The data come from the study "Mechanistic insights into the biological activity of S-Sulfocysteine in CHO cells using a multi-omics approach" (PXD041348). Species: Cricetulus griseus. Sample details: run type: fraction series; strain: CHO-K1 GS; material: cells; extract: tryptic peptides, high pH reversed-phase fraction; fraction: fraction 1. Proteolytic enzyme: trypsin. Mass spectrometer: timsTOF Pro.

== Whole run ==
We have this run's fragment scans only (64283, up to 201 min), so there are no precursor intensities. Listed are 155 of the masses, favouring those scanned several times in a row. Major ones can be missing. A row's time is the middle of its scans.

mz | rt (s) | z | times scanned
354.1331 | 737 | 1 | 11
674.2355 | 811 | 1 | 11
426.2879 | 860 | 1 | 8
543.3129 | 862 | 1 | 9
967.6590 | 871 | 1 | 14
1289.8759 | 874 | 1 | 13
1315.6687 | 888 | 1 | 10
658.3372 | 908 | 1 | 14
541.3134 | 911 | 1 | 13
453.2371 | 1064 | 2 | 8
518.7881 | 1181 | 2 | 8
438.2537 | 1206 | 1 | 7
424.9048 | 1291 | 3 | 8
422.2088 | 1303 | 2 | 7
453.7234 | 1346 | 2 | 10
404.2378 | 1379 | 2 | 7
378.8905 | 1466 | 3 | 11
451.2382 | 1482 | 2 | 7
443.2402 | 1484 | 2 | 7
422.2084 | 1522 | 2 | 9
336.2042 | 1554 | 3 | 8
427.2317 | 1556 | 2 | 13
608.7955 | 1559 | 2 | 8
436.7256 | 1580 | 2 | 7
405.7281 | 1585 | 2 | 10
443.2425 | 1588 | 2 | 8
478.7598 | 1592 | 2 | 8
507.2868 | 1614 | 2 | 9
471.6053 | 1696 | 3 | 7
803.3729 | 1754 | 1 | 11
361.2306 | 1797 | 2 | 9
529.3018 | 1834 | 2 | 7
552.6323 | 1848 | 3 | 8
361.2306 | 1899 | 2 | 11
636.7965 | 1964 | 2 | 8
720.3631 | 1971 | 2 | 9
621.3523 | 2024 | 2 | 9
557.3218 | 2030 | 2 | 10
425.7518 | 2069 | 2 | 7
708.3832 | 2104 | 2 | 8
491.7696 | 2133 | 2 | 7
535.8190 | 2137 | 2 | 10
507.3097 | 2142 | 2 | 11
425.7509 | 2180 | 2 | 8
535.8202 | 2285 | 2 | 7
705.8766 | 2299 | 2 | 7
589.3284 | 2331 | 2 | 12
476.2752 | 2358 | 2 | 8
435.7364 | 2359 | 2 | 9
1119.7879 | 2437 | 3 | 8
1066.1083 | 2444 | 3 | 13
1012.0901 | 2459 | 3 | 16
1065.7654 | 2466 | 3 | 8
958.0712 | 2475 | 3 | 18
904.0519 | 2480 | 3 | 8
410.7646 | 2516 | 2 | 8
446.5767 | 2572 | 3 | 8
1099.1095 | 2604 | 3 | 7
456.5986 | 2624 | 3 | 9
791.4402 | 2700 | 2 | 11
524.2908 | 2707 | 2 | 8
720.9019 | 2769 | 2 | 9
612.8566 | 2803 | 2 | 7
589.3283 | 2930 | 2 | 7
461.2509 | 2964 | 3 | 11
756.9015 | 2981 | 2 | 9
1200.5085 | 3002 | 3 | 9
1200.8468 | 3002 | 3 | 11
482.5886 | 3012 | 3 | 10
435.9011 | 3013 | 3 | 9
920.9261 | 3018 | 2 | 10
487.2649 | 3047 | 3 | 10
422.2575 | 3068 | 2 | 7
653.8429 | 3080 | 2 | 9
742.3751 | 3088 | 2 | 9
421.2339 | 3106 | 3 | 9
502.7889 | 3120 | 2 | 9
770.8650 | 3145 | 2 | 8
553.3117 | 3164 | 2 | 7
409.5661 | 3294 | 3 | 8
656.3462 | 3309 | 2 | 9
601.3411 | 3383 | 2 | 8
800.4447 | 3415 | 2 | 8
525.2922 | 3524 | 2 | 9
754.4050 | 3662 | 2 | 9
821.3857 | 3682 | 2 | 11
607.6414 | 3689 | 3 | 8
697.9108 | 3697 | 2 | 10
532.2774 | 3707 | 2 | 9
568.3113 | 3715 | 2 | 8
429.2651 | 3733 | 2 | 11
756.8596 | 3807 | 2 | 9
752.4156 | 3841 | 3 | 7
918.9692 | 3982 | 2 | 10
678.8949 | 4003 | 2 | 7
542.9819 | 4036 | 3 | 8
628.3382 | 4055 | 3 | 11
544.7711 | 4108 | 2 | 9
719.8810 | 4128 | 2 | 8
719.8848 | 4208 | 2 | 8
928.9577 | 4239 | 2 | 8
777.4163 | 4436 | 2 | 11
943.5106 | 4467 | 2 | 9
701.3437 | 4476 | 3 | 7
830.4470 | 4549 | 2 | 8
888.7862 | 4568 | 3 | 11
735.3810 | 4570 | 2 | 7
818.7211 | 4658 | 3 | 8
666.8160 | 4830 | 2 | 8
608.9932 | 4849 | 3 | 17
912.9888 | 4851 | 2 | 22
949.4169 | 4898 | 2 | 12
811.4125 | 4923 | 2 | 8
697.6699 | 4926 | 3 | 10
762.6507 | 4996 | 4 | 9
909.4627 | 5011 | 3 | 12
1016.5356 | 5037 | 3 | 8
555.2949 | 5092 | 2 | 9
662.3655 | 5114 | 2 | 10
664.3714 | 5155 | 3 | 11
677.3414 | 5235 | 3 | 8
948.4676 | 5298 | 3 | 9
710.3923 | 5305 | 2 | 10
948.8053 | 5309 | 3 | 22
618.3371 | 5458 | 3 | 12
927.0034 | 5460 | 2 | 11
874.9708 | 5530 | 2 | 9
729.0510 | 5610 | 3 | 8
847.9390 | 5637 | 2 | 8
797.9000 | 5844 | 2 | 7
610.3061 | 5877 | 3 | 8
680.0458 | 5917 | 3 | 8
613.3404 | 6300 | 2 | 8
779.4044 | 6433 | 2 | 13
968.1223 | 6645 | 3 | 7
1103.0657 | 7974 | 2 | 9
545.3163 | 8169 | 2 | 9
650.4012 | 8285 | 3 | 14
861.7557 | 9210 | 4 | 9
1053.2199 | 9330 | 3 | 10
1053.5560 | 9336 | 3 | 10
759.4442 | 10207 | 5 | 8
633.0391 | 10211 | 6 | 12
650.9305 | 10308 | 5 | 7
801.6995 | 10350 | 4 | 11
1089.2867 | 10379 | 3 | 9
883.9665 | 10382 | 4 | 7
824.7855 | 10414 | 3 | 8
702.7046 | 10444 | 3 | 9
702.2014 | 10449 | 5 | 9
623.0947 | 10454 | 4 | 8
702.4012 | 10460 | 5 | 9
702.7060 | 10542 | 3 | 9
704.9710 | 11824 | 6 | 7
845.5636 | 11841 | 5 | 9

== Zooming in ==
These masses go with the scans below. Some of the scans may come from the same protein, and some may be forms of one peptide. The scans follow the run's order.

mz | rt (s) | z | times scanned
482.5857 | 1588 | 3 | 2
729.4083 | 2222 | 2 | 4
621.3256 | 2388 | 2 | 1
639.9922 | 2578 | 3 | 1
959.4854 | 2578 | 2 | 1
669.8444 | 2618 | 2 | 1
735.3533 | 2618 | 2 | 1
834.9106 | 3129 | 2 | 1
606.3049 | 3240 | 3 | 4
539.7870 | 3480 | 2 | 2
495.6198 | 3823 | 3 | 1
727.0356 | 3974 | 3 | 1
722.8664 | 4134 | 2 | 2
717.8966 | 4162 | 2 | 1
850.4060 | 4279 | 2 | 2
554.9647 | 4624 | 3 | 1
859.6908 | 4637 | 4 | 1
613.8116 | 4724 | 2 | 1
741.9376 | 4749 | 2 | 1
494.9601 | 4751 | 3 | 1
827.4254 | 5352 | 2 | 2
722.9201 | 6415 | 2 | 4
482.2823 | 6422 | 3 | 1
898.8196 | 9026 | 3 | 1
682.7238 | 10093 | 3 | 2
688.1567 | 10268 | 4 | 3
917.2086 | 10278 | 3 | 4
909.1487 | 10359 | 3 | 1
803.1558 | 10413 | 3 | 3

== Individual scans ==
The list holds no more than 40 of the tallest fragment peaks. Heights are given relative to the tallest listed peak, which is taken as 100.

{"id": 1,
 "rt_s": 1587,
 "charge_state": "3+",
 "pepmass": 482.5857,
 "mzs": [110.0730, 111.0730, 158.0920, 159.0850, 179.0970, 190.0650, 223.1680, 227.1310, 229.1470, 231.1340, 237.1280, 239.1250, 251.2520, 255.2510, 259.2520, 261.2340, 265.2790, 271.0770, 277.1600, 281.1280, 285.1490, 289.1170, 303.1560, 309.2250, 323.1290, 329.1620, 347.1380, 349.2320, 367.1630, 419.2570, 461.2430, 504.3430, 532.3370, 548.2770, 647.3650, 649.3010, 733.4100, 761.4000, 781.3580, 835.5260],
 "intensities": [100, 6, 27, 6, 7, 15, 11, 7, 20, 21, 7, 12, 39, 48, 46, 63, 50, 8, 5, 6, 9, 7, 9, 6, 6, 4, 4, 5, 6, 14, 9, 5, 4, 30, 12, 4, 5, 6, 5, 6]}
Peaks accounted for: 461.2430: y(5); 548.2770: y(6) +S; 419.2570: b(1) +(+304.21)-N; 532.3370: b(2) +I; 647.3650: b(3) +D; 761.4000: b(4) +N; 158.0920: y(1)-NH3; 781.3580: y(8)-H2O; 504.3430: a(2); 733.4100: a(4); 110.0730: imm. H
Leading candidate: (+304.21)-NIDNHSAAGSR
Confidence in the match: secure, 99%
Competing matches: nothing close

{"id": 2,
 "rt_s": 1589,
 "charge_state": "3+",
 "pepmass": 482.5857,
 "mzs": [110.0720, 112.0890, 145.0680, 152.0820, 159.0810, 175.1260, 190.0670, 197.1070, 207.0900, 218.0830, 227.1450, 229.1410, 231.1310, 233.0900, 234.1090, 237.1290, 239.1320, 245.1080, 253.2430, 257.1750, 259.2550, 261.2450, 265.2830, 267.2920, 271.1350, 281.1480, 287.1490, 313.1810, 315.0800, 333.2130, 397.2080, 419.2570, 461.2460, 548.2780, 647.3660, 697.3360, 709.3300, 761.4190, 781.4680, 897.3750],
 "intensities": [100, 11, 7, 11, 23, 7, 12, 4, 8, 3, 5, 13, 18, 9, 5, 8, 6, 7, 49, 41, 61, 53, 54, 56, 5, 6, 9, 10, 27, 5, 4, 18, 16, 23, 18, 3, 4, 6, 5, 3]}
Same precursor as scan 1 and at about the same time. Shared peaks include that scan's b(1), b(3), y(5) and y(6).
Peaks accounted for: 461.2460: y(5); 548.2780: y(6) +S; 419.2570: b(1) +(+304.21)-N; 647.3660: b(3) +ID; 897.3750: y(9)-NH3; 110.0720: imm. H
Leading candidate: (+304.21)-NIDNHSAAGSR
Confidence in the match: secure, 99%
Competing matches: nothing close

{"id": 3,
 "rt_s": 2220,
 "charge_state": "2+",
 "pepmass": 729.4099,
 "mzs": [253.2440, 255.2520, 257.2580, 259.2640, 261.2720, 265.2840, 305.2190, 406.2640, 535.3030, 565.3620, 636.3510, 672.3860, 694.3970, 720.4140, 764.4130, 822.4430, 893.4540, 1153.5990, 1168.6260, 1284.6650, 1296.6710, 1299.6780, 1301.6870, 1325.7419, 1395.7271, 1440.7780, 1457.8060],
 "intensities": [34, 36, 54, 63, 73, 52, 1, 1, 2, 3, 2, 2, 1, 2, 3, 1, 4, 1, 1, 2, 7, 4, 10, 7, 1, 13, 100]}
Peaks accounted for: 565.3620: y(2) +K(+304.21)N; 694.3970: y(3) +E; 406.2640: b(1) +(+304.21)-T; 535.3030: b(2) +E; 636.3510: b(3) +T; 764.4130: b(4) +Q; 893.4540: b(5) +E; 1325.7419: b(6) +K(+304.21); 720.4140: p-H2O^2; 1457.8060: p
Leading candidate: (+304.21)-TETQEK(+304.21)N
Confidence in the match: probable, 90%
Competing matches: nothing close

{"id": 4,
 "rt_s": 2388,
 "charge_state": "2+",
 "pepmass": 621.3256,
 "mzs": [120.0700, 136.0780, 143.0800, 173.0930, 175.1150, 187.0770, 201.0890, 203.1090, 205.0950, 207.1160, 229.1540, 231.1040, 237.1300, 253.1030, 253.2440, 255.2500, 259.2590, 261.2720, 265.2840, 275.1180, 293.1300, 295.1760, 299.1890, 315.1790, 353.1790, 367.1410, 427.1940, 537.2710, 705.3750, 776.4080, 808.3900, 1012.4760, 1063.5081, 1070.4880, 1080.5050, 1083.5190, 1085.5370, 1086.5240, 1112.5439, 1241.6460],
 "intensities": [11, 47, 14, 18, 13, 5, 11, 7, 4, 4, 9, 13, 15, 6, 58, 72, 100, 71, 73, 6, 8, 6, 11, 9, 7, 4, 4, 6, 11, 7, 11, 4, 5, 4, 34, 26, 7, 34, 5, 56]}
Peaks accounted for: 537.2710: y(4); 808.3900: y(7) +AAE; 705.3750: b(4); 776.4080: b(5) +A; 1241.6460: p; 136.0780: imm. Y
Leading candidate: (+304.21)-EAAEAYQR
Confidence in the match: uncertain, 40%
Competing matches: nothing close

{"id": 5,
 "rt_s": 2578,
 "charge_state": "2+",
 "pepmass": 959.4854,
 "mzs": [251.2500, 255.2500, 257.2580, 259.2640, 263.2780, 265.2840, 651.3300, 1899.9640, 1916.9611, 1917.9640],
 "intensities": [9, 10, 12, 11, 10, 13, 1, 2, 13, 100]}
Peaks accounted for: 651.3300: b(4); 1917.9640: p
Leading candidate: (+304.21)-SGSDSSQADQEAK(+304.21)
Confidence in the match: uncertain, 60%
Competing matches: nothing close

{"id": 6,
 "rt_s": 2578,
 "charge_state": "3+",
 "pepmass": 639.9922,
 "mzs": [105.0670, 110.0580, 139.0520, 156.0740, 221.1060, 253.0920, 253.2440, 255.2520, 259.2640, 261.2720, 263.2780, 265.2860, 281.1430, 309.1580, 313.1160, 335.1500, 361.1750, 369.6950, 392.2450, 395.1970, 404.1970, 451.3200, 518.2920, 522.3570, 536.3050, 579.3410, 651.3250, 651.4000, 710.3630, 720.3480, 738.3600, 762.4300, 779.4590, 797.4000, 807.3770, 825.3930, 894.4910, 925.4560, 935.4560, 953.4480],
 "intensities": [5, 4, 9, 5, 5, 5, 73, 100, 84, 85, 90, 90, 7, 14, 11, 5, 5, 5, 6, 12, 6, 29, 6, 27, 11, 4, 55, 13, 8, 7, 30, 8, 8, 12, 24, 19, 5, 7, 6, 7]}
Peaks accounted for: 451.3200: y(1) +K(+304.21); 522.3570: y(2) +A; 651.4000: y(3) +E; 779.4590: y(4) +Q; 894.4910: y(5) +D; 392.2450: b(1) +(+304.21)-S; 536.3050: b(3) +GS; 651.3250: b(4) +D; 738.3600: b(5) +S; 825.3930: b(6) +S; 953.4480: b(7) +Q; 762.4300: y(4)-NH3; 518.2920: b(3)-H2O; 720.3480: b(5)-H2O; 807.3770: b(6)-H2O; 710.3630: a(5); 797.4000: a(6); 925.4560: a(7)
Leading candidate: (+304.21)-SGSDSSQADQEAK(+304.21)
Confidence in the match: secure, 99%
Competing matches: nothing close

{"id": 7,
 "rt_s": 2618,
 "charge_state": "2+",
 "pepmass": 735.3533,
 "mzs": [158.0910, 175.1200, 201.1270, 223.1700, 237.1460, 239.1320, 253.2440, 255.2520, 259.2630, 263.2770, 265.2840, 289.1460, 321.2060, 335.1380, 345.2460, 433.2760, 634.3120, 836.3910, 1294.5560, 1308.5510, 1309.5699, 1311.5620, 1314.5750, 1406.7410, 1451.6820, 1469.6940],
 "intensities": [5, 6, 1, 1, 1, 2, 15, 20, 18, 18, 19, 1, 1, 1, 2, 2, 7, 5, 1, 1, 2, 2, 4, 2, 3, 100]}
Peaks accounted for: 175.1200: y(1) +R; 634.3120: y(6); 433.2760: b(1) +(+304.21)-Q; 836.3910: b(5); 158.0910: y(1)-NH3; 1469.6940: p
Leading candidate: (+304.21)-QC(+57.02)GADSLSGDR
Confidence in the match: favoured, 75%
Competing matches: nothing close

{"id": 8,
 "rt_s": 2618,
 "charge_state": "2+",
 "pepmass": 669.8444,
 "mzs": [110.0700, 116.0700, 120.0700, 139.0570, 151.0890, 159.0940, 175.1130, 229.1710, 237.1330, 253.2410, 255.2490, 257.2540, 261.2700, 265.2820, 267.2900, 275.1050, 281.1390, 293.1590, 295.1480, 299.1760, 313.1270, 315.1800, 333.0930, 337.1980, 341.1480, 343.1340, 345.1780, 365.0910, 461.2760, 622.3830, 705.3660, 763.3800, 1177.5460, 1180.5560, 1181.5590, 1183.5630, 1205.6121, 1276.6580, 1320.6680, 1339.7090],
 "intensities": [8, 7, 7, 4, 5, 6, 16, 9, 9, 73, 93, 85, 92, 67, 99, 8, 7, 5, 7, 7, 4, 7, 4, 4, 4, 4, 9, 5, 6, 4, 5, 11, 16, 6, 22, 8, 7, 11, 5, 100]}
Peaks accounted for: 705.3660: y(6); 763.3800: b(4)
Leading candidate: (+304.21)-EAEEISSNR
Confidence in the match: probable, 90%
Competing matches: nothing close

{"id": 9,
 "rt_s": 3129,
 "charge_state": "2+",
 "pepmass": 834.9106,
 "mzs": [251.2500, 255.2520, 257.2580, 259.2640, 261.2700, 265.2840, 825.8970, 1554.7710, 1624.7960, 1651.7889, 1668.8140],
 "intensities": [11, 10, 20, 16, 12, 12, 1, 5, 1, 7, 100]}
Peaks accounted for: 825.8970: p-H2O^2; 1668.8140: p
Leading candidate: (+304.21)-ETC(+57.02)STLAESPRN
Confidence in the match: uncertain, 60%
Competing matches: nothing close

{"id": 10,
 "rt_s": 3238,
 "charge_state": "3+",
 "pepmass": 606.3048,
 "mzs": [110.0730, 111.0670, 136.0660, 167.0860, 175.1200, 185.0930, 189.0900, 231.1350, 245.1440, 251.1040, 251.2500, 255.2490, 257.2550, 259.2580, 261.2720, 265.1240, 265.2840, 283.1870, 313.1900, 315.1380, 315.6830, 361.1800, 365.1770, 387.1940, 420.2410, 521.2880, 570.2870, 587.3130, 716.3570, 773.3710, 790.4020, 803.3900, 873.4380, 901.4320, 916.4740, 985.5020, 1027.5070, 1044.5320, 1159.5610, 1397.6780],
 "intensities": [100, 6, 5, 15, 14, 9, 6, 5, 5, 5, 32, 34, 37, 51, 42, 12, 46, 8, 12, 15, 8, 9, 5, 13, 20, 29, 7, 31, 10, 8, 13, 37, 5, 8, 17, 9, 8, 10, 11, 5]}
Peaks accounted for: 175.1200: y(1) +R; 587.3130: y(5); 716.3570: y(6) +E; 803.3900: y(7) +S; 916.4740: y(8) +L; 1044.5320: y(9) +Q; 1159.5610: y(10) +D; 1397.6780: y(12) +TH; 420.2410: b(1) +(+304.21)-D; 521.2880: b(2) +T; 773.3710: b(4) +HD; 387.1940: b(4)^2; 901.4320: b(5) +Q; 570.2870: y(5)-NH3; 1027.5070: y(9)-NH3; 873.4380: a(5); 185.0930: internal PS; 110.0730: imm. H
Leading candidate: (+304.21)-DTHDQLSEPSEVR
Confidence in the match: secure, 99%
Competing matches: nothing close

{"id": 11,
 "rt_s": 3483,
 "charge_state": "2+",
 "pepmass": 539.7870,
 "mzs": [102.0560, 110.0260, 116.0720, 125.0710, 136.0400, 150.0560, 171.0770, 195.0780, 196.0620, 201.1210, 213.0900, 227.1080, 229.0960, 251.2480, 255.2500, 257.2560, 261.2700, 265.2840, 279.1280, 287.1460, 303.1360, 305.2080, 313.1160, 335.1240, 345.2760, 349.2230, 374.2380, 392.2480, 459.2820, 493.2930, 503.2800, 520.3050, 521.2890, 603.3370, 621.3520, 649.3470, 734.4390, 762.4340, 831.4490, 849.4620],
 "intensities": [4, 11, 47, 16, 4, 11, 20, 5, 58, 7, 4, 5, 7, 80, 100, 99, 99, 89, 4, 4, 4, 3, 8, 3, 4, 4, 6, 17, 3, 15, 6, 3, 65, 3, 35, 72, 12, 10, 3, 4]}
Peaks accounted for: 116.0720: y(1) +P; 392.2480: b(1) +(+304.21)-S; 521.2890: b(2) +E; 649.3470: b(3) +Q; 762.4340: b(4) +L; 849.4620: b(5) +S; 213.0900: y(2)-NH3; 503.2800: b(2)-H2O; 831.4490: b(5)-H2O; 493.2930: a(2); 621.3520: a(3); 734.4390: a(4); 102.0560: imm. E
Leading candidate: (+304.21)-SEQLSNP
Confidence in the match: secure, 98%
Competing matches: nothing close

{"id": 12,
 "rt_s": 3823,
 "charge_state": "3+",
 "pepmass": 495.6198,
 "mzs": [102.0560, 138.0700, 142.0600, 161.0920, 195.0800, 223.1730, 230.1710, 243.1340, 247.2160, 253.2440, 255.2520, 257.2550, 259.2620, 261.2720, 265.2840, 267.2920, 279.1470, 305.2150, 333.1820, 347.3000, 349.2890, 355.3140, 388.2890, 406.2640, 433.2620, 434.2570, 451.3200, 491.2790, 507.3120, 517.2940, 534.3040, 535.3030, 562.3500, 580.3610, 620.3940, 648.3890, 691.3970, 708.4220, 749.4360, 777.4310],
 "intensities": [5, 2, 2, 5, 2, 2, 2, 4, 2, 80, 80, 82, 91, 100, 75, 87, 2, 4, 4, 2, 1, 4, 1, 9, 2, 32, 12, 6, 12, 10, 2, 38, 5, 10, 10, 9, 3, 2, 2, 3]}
Peaks accounted for: 451.3200: y(1) +K(+304.21); 580.3610: y(2) +E; 708.4220: y(3) +Q; 434.2570: b(1) +(+304.21)-E; 535.3030: b(2) +T; 648.3890: b(3) +I; 777.4310: b(4) +E; 562.3500: y(2)-H2O; 691.3970: y(3)-NH3; 517.2940: b(2)-H2O; 406.2640: a(1); 507.3120: a(2); 620.3940: a(3); 749.4360: a(4); 102.0560: imm. E; 305.2150: cleaved tag
Leading candidate: (+304.21)-ETIEQEK(+304.21)
Confidence in the match: secure, 99%
Competing matches: nothing close

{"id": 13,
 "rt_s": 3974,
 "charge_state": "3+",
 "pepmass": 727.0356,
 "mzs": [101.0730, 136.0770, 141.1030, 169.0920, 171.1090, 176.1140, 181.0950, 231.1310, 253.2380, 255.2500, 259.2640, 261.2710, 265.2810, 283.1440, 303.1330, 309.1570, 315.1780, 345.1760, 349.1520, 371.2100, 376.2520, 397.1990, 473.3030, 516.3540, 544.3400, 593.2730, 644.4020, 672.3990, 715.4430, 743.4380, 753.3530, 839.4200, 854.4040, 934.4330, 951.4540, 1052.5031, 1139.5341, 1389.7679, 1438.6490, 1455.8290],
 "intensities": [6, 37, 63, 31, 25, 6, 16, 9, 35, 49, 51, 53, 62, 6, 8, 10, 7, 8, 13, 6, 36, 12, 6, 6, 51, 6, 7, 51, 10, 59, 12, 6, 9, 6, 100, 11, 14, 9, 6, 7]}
Peaks accounted for: 753.3530: y(6); 854.4040: y(7) +T; 951.4540: y(8) +P; 1052.5031: y(9) +T; 1139.5341: y(10) +S; 376.2520: b(1) +(+304.21)-A; 473.3030: b(2) +P; 544.3400: b(3) +A; 672.3990: b(4) +Q; 743.4380: b(5) +A; 934.4330: y(8)-NH3; 644.4020: a(4); 715.4430: a(5); 136.0770: imm. Y
Leading candidate: (+304.21)-APAQAPAESTPTYETGQR
Confidence in the match: secure, 99%
Competing matches: nothing close

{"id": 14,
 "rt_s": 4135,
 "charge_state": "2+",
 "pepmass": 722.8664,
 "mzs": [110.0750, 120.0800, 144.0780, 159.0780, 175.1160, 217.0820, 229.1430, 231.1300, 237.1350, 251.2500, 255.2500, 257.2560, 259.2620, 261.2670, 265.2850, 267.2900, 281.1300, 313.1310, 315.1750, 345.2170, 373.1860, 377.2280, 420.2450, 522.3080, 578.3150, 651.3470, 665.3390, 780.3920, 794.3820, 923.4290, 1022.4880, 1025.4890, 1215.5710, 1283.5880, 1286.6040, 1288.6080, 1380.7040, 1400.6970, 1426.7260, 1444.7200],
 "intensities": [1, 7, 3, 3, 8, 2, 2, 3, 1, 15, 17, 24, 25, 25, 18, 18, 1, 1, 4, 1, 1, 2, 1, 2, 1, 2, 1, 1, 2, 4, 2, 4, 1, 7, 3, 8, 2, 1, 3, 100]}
Peaks accounted for: 175.1160: y(1) +R; 522.3080: y(4) +VFT; 651.3470: y(5) +E; 780.3920: y(6) +E; 1025.4890: y(9) +SAS; 420.2450: b(1) +(+304.21)-D; 578.3150: b(3) +SA; 665.3390: b(4) +S; 794.3820: b(5) +E; 923.4290: b(6) +E; 1022.4880: b(7) +V; 1444.7200: p; 120.0800: imm. F
Leading candidate: (+304.21)-DSASEEVFTR
Confidence in the match: probable, 90%
Competing matches: nothing close

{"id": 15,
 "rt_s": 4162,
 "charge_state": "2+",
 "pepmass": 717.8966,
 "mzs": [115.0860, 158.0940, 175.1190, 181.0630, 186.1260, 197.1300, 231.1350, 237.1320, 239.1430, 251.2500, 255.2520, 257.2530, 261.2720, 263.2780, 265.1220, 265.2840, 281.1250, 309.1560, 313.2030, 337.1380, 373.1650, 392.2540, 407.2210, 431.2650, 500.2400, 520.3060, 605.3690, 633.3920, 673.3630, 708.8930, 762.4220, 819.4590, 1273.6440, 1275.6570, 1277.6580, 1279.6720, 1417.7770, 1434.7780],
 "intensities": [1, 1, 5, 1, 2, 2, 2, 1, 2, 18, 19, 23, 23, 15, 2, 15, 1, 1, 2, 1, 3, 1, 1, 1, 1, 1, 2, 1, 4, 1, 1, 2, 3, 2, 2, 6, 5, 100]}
Peaks accounted for: 175.1190: y(1) +R; 673.3630: y(6); 392.2540: b(1) +(+304.21)-S; 520.3060: b(2) +Q; 633.3920: b(3) +L; 762.4220: b(4) +E; 819.4590: b(5) +G; 158.0940: y(1)-NH3; 500.2400: y(4)-NH3; 708.8930: p-H2O^2
Leading candidate: (+304.21)-SQLEGVNVER
Confidence in the match: probable, 85%
Competing matches: nothing close

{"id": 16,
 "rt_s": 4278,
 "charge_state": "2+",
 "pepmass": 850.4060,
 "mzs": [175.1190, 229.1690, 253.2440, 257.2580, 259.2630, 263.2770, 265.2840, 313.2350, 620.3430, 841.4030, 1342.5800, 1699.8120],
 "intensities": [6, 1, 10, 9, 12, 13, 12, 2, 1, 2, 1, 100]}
Peaks accounted for: 175.1190: y(1) +R; 841.4030: p-H2O^2; 1699.8120: p
Leading candidate: (+304.21)-LSDC(+57.02)ESSEEAIR
Confidence in the match: uncertain, 60%
Competing matches: nothing close

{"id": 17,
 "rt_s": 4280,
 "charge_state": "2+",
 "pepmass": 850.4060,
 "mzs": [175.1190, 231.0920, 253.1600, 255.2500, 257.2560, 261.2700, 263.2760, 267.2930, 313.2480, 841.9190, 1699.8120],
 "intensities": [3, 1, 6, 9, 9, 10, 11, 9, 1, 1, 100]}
Peaks accounted for: 175.1190: y(1) +R; 1699.8120: p
Leading candidate: (+304.21)-LSDC(+57.02)ESSEEAIR
Confidence in the match: uncertain, 60%
Competing matches: nothing close

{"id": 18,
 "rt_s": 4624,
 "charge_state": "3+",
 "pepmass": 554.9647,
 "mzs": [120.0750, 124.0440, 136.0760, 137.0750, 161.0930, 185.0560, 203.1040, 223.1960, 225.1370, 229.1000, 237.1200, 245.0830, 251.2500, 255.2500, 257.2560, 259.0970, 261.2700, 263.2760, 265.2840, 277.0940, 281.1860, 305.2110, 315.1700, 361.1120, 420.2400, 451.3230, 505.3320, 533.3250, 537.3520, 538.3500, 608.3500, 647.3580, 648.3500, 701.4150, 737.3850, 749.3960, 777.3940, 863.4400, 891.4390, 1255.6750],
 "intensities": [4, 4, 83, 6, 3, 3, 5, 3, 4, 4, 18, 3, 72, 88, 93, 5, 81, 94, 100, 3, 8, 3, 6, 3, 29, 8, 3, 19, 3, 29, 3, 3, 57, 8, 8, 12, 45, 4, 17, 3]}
Peaks accounted for: 451.3230: y(1) +K(+304.21); 538.3500: y(2) +S; 701.4150: y(3) +Y; 420.2400: b(1) +(+304.21)-D; 533.3250: b(2) +I; 648.3500: b(3) +D; 777.3940: b(4) +E; 891.4390: b(5) +N; 505.3320: a(2); 749.3960: a(4); 863.4400: a(5); 136.0760: imm. Y
Leading candidate: (+304.21)-DIDENAYSK(+304.21)
Confidence in the match: secure, 99%
Competing matches: nothing close

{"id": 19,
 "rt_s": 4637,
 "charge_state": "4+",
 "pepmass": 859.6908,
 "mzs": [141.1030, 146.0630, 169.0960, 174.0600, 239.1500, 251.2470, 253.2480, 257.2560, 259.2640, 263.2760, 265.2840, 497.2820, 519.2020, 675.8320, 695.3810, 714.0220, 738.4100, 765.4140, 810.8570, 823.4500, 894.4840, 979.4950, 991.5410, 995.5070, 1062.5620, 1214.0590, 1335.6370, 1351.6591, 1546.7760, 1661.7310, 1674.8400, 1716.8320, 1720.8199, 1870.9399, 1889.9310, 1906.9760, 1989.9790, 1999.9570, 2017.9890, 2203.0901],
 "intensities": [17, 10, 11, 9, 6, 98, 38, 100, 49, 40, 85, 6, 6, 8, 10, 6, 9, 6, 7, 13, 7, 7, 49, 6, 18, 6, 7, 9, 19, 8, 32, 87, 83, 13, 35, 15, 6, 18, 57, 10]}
Peaks accounted for: 695.3810: y(3) +DEK(+304.21); 823.4500: y(5) +GA; 894.4840: y(6) +A; 991.5410: y(7) +P; 1062.5620: y(8) +A; 174.0600: b(1) +(+42.01)-M; 675.8320: b(9)^2; 1546.7760: b(11) +PV; 1674.8400: b(12) +Q; 1889.9310: b(14) +SQ; 2017.9890: b(15) +Q; 1335.6370: b(23)^2; 1999.9570: b(15)-H2O; 146.0630: a(1)
Leading candidate: (+42.01)-MEEGGRDK(+304.21)TPVQSQQPSATAPAGADEK(+304.21)
Confidence in the match: probable, 90%
Competing matches: nothing close

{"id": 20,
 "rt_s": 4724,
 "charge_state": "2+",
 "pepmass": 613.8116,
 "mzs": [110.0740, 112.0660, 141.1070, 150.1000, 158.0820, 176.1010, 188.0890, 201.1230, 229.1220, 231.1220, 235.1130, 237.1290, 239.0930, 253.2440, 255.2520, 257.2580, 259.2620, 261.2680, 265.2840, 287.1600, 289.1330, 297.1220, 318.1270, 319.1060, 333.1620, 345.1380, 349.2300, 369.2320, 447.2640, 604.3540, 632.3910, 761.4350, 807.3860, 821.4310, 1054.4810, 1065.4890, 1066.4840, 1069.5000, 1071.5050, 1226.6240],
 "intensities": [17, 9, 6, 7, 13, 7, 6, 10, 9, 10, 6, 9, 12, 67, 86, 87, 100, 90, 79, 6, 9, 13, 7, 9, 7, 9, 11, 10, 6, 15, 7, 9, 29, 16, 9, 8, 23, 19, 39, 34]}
Peaks accounted for: 807.3860: y(6); 632.3910: b(3) +(+304.21)-DLV; 761.4350: b(4) +E; 318.1270: y(2)-NH3; 1226.6240: p
Leading candidate: (+304.21)-DLVEMC(+57.02)R
Confidence in the match: probable, 90%
Competing matches: nothing close

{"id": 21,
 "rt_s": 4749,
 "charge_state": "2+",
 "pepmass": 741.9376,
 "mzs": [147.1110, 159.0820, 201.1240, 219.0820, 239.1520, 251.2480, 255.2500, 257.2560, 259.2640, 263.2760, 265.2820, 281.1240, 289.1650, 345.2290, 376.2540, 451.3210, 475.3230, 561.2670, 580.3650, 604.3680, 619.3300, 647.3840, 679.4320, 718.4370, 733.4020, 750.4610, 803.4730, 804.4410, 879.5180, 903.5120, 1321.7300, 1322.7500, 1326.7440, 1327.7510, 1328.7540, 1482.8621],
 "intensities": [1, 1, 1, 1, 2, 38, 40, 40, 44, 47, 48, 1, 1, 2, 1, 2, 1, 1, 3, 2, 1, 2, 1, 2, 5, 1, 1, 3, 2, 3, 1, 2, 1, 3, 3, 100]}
Peaks accounted for: 451.3210: y(1) +K(+304.21); 580.3650: y(2) +E; 679.4320: y(3) +V; 750.4610: y(4) +A; 879.5180: y(5) +E; 376.2540: b(1) +(+304.21)-A; 475.3230: b(2) +V; 604.3680: b(3) +E; 733.4020: b(4) +E; 804.4410: b(5) +A; 903.5120: b(6) +V; 1482.8621: p
Leading candidate: (+304.21)-AVEEAVEK(+304.21)
Confidence in the match: probable, 90%
Competing matches: nothing close

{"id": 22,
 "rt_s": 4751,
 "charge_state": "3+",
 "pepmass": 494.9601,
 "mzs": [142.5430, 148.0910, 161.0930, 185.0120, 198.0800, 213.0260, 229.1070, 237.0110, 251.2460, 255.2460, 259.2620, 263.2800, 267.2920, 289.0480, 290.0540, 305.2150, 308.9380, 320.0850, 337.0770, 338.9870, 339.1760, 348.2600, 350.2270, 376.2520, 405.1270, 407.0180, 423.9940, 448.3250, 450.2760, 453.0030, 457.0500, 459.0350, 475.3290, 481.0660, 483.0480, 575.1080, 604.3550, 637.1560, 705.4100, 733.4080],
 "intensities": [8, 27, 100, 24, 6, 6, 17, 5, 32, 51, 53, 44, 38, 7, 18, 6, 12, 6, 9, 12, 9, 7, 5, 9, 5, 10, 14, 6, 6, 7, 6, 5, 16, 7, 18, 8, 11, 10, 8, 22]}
The same neutral mass as scan 21, at another charge and at about the same time. The peaks in common include that scan's b(1), b(2), b(3) and b(4).
Peaks accounted for: 376.2520: b(1) +(+304.21)-A; 475.3290: b(2) +V; 604.3550: b(3) +E; 733.4080: b(4) +E; 348.2600: a(1); 705.4100: a(4); 305.2150: cleaved tag
Leading candidate: (+304.21)-AVEEAVEK(+304.21)
Confidence in the match: probable, 90%
Competing matches: nothing close

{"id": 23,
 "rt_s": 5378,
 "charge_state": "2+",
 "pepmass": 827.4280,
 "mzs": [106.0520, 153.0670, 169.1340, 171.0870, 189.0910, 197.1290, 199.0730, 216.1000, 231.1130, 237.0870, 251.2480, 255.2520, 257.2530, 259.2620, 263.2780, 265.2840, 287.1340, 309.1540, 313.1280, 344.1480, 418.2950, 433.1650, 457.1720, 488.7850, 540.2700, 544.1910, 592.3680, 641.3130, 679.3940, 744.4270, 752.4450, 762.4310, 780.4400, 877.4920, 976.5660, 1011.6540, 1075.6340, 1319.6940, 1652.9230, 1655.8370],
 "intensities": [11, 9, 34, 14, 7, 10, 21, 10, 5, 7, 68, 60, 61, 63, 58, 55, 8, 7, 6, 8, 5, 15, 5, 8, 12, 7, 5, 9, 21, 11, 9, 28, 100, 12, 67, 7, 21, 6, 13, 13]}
Peaks accounted for: 418.2950: b(1) +(+304.21)-I; 592.3680: b(3) +SS; 679.3940: b(4) +S; 780.4400: b(5) +T; 877.4920: b(6) +P; 976.5660: b(7) +V; 1075.6340: b(8) +V; 1319.6940: b(10) +ED; 216.1000: y(2)-H2O; 433.1650: y(4)-NH3; 762.4310: b(5)-H2O; 752.4450: a(5); 641.3130: internal PVVEDT
Leading candidate: (+304.21)-ISSSTPVVEDTQS
Confidence in the match: secure, 99%
Competing matches: nothing close

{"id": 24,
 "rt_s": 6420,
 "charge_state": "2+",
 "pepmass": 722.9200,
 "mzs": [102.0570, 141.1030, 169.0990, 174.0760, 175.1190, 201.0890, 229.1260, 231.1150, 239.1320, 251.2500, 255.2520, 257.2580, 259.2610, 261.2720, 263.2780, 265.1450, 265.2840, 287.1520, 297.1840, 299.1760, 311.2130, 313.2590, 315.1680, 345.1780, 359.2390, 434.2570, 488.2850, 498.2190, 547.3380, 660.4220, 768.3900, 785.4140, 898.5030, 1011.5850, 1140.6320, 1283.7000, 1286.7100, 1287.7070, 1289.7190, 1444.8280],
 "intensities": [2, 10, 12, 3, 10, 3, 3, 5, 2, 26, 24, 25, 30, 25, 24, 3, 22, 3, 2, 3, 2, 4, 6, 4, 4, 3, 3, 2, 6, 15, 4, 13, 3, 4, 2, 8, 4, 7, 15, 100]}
Peaks accounted for: 175.1190: y(1) +R; 359.2390: y(3) +AL; 488.2850: y(4) +E; 785.4140: y(7) +PAE; 898.5030: y(8) +I; 1011.5850: y(9) +L; 434.2570: b(1) +(+304.21)-E; 547.3380: b(2) +L; 660.4220: b(3) +I; 768.3900: y(7)-NH3; 1444.8280: p
Leading candidate: (+304.21)-ELIPAEEALR
Confidence in the match: probable, 90%
Competing matches: nothing close

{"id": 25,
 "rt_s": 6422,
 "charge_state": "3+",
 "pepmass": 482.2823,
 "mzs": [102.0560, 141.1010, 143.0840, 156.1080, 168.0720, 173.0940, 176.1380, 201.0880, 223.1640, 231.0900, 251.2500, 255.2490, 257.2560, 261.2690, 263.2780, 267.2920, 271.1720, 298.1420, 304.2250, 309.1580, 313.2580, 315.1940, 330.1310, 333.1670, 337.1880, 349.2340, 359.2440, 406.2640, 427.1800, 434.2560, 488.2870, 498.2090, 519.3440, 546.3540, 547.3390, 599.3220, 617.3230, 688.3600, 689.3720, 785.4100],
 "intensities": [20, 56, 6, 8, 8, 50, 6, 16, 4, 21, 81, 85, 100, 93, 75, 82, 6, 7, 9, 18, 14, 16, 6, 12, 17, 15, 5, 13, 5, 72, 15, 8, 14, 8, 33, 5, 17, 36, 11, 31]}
The same neutral mass as scan 24, in a different charge state and at about the same time. The peaks in common include that scan's b(1), b(2) and y(7).
Peaks accounted for: 617.3230: y(5); 688.3600: y(6) +A; 785.4100: y(7) +P; 434.2560: b(1) +(+304.21)-E; 547.3390: b(2) +L; 271.1720: y(2)-NH3; 406.2640: a(1); 519.3440: a(2); 330.1310: internal AEE; 427.1800: internal PAEE; 102.0560: imm. E
Leading candidate: (+304.21)-ELIPAEEALR
Confidence in the match: secure, 99%
Competing matches: nothing close

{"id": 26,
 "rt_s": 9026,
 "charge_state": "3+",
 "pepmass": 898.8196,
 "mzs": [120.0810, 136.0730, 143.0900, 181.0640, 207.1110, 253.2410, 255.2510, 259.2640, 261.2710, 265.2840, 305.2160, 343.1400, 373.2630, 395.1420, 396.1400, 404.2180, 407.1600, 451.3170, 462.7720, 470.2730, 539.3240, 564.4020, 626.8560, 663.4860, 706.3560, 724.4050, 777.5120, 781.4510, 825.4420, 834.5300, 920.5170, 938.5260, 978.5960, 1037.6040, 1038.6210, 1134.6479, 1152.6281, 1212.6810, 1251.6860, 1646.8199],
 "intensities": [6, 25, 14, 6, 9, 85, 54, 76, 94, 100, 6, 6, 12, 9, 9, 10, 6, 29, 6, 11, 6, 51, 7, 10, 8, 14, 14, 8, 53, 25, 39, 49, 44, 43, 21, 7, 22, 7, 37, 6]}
Peaks accounted for: 451.3170: y(1) +K(+304.21); 564.4020: y(2) +L; 777.5120: y(4) +NV; 834.5300: y(5) +G; 978.5960: y(7) +GS; 1212.6810: y(9) +YA; 539.3240: b(2) +(+304.21)-SF; 724.4050: b(4) +AN; 825.4420: b(5) +T; 938.5260: b(6) +L; 1037.6040: b(7) +V; 1152.6281: b(8) +D; 1251.6860: b(9) +V; 920.5170: b(6)-H2O; 120.0810: imm. F; 136.0730: imm. Y; 305.2160: cleaved tag
Leading candidate: (+304.21)-SFANTLVDVC(+57.02)AYAGSGNVLK(+304.21)
Confidence in the match: secure, 99%
Competing matches: nothing close

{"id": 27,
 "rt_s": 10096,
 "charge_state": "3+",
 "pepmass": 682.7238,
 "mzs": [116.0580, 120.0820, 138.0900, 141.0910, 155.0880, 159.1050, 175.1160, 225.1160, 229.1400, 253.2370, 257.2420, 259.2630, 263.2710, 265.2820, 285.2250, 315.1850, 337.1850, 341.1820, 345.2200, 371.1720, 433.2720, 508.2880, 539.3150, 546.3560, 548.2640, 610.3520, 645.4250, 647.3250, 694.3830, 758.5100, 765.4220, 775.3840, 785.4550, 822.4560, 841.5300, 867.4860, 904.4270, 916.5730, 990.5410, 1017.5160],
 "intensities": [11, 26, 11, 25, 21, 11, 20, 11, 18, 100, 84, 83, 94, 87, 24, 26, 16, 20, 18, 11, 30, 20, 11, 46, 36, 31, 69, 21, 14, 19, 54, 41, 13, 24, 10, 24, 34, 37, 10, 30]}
Peaks accounted for: 175.1160: y(1) +R; 548.2640: y(4) +VNC(+57.02); 647.3250: y(5) +V; 775.3840: y(6) +Q; 904.4270: y(7) +E; 1017.5160: y(8) +L; 433.2720: b(1) +(+304.21)-Q; 546.3560: b(2) +I; 645.4250: b(3) +V; 758.5100: b(4) +L; 916.5730: b(6) +TG; 841.5300: b(5)-H2O
Leading candidate: (+304.21)-QIVLTGILEQVVNC(+57.02)R
Confidence in the match: secure, 99%
Competing matches: nothing close

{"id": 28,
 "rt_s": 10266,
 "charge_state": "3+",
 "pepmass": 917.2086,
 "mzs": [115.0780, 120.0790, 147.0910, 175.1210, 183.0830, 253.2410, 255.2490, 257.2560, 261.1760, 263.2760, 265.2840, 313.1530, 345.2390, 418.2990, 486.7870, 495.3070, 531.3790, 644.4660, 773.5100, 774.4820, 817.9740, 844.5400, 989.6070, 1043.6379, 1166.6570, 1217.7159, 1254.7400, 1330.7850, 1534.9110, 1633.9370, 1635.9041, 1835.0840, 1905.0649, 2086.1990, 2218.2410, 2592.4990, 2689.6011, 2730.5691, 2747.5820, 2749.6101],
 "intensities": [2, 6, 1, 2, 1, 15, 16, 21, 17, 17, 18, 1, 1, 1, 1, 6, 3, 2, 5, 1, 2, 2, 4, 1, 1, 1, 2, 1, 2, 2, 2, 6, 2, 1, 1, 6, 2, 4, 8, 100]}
Peaks accounted for: 175.1210: y(1) +R; 989.6070: y(6); 495.3070: y(6)^2; 1217.7159: y(8) +LD; 1330.7850: y(9) +L; 1534.9110: y(11) +GF; 1166.6570: y(19)^2; 418.2990: b(1) +(+304.21)-L; 531.3790: b(2) +L; 644.4660: b(3) +L; 773.5100: b(4) +E; 844.5400: b(5) +A; 1043.6379: b(7) +QA; 486.7870: y(6)-NH3^2; 1254.7400: b(10)-H2O; 2749.6101: p; 120.0790: imm. F
Leading candidate: (+304.21)-LLLEAQAATGFLLDPVK(+304.21)GER
Confidence in the match: probable, 90%
Competing matches: nothing close

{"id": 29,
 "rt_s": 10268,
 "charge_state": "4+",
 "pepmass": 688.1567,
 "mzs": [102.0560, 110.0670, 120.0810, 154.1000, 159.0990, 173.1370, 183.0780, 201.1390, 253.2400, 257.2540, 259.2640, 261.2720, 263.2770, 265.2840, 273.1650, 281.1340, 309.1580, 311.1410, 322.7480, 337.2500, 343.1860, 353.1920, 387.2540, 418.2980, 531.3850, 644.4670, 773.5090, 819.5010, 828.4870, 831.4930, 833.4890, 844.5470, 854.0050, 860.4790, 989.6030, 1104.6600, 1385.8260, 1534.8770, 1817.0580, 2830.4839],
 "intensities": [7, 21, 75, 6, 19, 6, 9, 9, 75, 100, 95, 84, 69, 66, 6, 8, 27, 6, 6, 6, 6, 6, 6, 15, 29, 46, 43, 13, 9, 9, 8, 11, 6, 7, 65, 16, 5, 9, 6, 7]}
The same neutral mass as scan 28, at another charge and at about the same time. The peaks in common include that scan's b(1), b(2), b(3), b(4), b(5) and y(6).
Peaks accounted for: 989.6030: y(6); 1534.8770: y(11); 854.0050: y(13)^2 +AT; 418.2980: b(1) +(+304.21)-L; 531.3850: b(2) +L; 644.4670: b(3) +L; 773.5090: b(4) +E; 844.5470: b(5) +A; 102.0560: imm. E; 120.0810: imm. F
Leading candidate: (+304.21)-LLLEAQAATGFLLDPVK(+304.21)GER
Confidence in the match: probable, 90%
Competing matches: nothing close

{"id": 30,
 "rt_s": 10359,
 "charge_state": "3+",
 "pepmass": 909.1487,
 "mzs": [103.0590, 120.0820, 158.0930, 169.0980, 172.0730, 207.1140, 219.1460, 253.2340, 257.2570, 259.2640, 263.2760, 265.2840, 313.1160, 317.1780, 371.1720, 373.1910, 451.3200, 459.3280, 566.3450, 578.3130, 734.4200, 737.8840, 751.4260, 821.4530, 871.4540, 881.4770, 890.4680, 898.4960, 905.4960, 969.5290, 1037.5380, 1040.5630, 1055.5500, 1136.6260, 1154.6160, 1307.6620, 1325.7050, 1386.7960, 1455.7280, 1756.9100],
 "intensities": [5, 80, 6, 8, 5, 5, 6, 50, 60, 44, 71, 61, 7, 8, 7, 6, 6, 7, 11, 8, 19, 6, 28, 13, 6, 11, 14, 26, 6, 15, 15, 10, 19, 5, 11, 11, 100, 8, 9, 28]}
Peaks accounted for: 451.3200: y(1) +K(+304.21); 566.3450: y(2) +D; 751.4260: y(4) +GQ; 898.4960: y(5) +F; 969.5290: y(6) +A; 1040.5630: y(7) +A; 734.4200: b(4); 821.4530: b(5) +S; 1055.5500: b(7) +SF; 1154.6160: b(8) +V; 1325.7050: b(10) +NG; 1756.9100: b(14); 881.4770: y(5)-NH3; 890.4680: b(6)-H2O; 1037.5380: b(7)-H2O; 1136.6260: b(8)-H2O; 1307.6620: b(10)-H2O; 1455.7280: b(11)-NH3; 172.0730: internal NG; 120.0820: imm. F
Leading candidate: (+304.21)-MNLASSFVNGFVNAAFGQDK(+304.21)
Confidence in the match: secure, 99%
Competing matches: nothing close

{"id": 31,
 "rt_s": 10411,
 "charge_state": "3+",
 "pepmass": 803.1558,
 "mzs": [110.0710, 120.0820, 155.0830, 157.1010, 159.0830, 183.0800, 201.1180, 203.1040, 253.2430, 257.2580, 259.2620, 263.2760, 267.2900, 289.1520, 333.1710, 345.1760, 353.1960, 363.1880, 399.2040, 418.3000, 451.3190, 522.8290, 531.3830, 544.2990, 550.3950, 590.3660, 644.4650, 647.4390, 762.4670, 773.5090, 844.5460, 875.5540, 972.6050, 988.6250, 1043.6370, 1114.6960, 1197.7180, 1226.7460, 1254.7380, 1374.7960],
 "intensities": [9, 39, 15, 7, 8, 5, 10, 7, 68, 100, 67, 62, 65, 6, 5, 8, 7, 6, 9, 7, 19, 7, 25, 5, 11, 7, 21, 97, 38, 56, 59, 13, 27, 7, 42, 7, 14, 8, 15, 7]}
Compared with scan 29, the neutral mass is about 342.15 Da lighter. Shared peaks include that scan's b(1), b(2), b(3), b(4) and b(5). Shifted by that mass: that scan's y(6) to 647.4390 (y(3) here).
Peaks accounted for: 451.3190: y(1) +K(+304.21); 550.3950: y(2) +V; 647.4390: y(3) +P; 762.4670: y(4) +D; 875.5540: y(5) +L; 988.6250: y(6) +L; 418.3000: b(1) +(+304.21)-L; 531.3830: b(2) +L; 644.4650: b(3) +L; 773.5090: b(4) +E; 844.5460: b(5) +A; 972.6050: b(6) +Q; 1043.6370: b(7) +A; 1197.7180: b(9)-H2O; 1254.7380: b(10)-H2O; 120.0820: imm. F
Leading candidate: (+304.21)-LLLEAQAATGFLLDPVK(+304.21)
Confidence in the match: secure, 99%
Competing matches: nothing close

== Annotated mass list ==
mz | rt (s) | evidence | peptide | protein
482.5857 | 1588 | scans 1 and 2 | (+304.21)-NIDNHSAAGSR | Ttc37
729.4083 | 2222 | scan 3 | (+304.21)-TETQEK(+304.21)N | Thymosin beta-4 (A0A8C2LMX6)
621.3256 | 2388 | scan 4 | (+304.21)-EAAEAYQR (only a guess) | Ttc37, if the peptide is right
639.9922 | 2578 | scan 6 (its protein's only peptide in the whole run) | (+304.21)-SGSDSSQADQEAK(+304.21) | Ube2j1 (rests on one peptide)
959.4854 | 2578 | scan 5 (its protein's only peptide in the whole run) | (+304.21)-SGSDSSQADQEAK(+304.21) (uncertain) | Ube2j1, if the peptide is right (rests on one peptide)
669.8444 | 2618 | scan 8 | (+304.21)-EAEEISSNR | Cog8
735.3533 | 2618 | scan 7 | (+304.21)-QC(+57.02)GADSLSGDR (uncertain) | Hdac2, if the peptide is right
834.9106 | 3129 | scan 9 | (+304.21)-ETC(+57.02)STLAESPRN (uncertain) | Edc4, if the peptide is right
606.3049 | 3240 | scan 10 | (+304.21)-DTHDQLSEPSEVR | PLEC
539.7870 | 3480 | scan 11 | (+304.21)-SEQLSNP | Hdac2
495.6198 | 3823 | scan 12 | (+304.21)-ETIEQEK(+304.21) | Thymosin beta-4 (A0A8C2LMX6)
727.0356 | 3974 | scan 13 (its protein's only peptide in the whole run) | (+304.21)-APAQAPAESTPTYETGQR | Tsc2 (rests on one peptide)
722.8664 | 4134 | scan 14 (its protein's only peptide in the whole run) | (+304.21)-DSASEEVFTR | Ube3c (rests on one peptide)
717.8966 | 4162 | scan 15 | (+304.21)-SQLEGVNVER | Vps35
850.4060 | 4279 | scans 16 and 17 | (+304.21)-LSDC(+57.02)ESSEEAIR (uncertain) | Ttc37, if the peptide is right
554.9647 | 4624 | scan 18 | (+304.21)-DIDENAYSK(+304.21) | Psmd2
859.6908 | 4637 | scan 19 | (+42.01)-MEEGGRDK(+304.21)TPVQSQQPSATAPAGADEK(+304.21) | Psmd2
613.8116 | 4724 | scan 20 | (+304.21)-DLVEMC(+57.02)R | Vps35
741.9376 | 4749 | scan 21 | (+304.21)-AVEEAVEK(+304.21) | Cog8
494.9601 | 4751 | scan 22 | (+304.21)-AVEEAVEK(+304.21) | Cog8
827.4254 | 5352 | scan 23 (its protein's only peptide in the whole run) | (+304.21)-ISSSTPVVEDTQS | Fmnl2 (rests on one peptide)
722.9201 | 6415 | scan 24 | (+304.21)-ELIPAEEALR | PLEC
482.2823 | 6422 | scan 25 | (+304.21)-ELIPAEEALR | PLEC
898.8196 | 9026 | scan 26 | (+304.21)-SFANTLVDVC(+57.02)AYAGSGNVLK(+304.21) | Psmd2
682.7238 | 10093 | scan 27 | (+304.21)-QIVLTGILEQVVNC(+57.02)R | Vps35
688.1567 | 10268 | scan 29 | (+304.21)-LLLEAQAATGFLLDPVK(+304.21)GER | PLEC
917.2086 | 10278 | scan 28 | (+304.21)-LLLEAQAATGFLLDPVK(+304.21)GER | PLEC
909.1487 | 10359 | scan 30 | (+304.21)-MNLASSFVNGFVNAAFGQDK(+304.21) | Psmd2
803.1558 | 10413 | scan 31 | (+304.21)-LLLEAQAATGFLLDPVK(+304.21) | PLEC

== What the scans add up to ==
- Scans 3 and 12: 2 peptides of Thymosin beta-4 (A0A8C2LMX6). These scans cover residues 76-82 and 88-94 of its 99 residues.
- Scans 8, 21 and 22: 2 peptides of Conserved oligomeric Golgi complex subunit 8 (Cog8, A0A9J7GSR7). These scans cover residues 137-145 and 388-395 of its 644 residues.
- Scans 10, 24, 25, 28, 29 and 31: 4 peptides of Plectin (PLEC, Q9JI55). These scans cover residues 3648-3667, 3715-3724 and 3758-3770 of its 4473 residues.
- Scans 15, 20 and 27: 3 peptides of Vacuolar protein sorting-associated protein 35 (Vps35, A0A3L7HZ98). These scans cover residues 132-138, 228-237 and 240-254 of its 796 residues.
- Scans 18, 19, 26 and 30: 4 peptides of 26S proteasome non-ATPase regulatory subunit 2 (Psmd2, A0A061IBI6). These scans cover residues 1-27, 220-228, 370-389 and 589-608 of its 908 residues.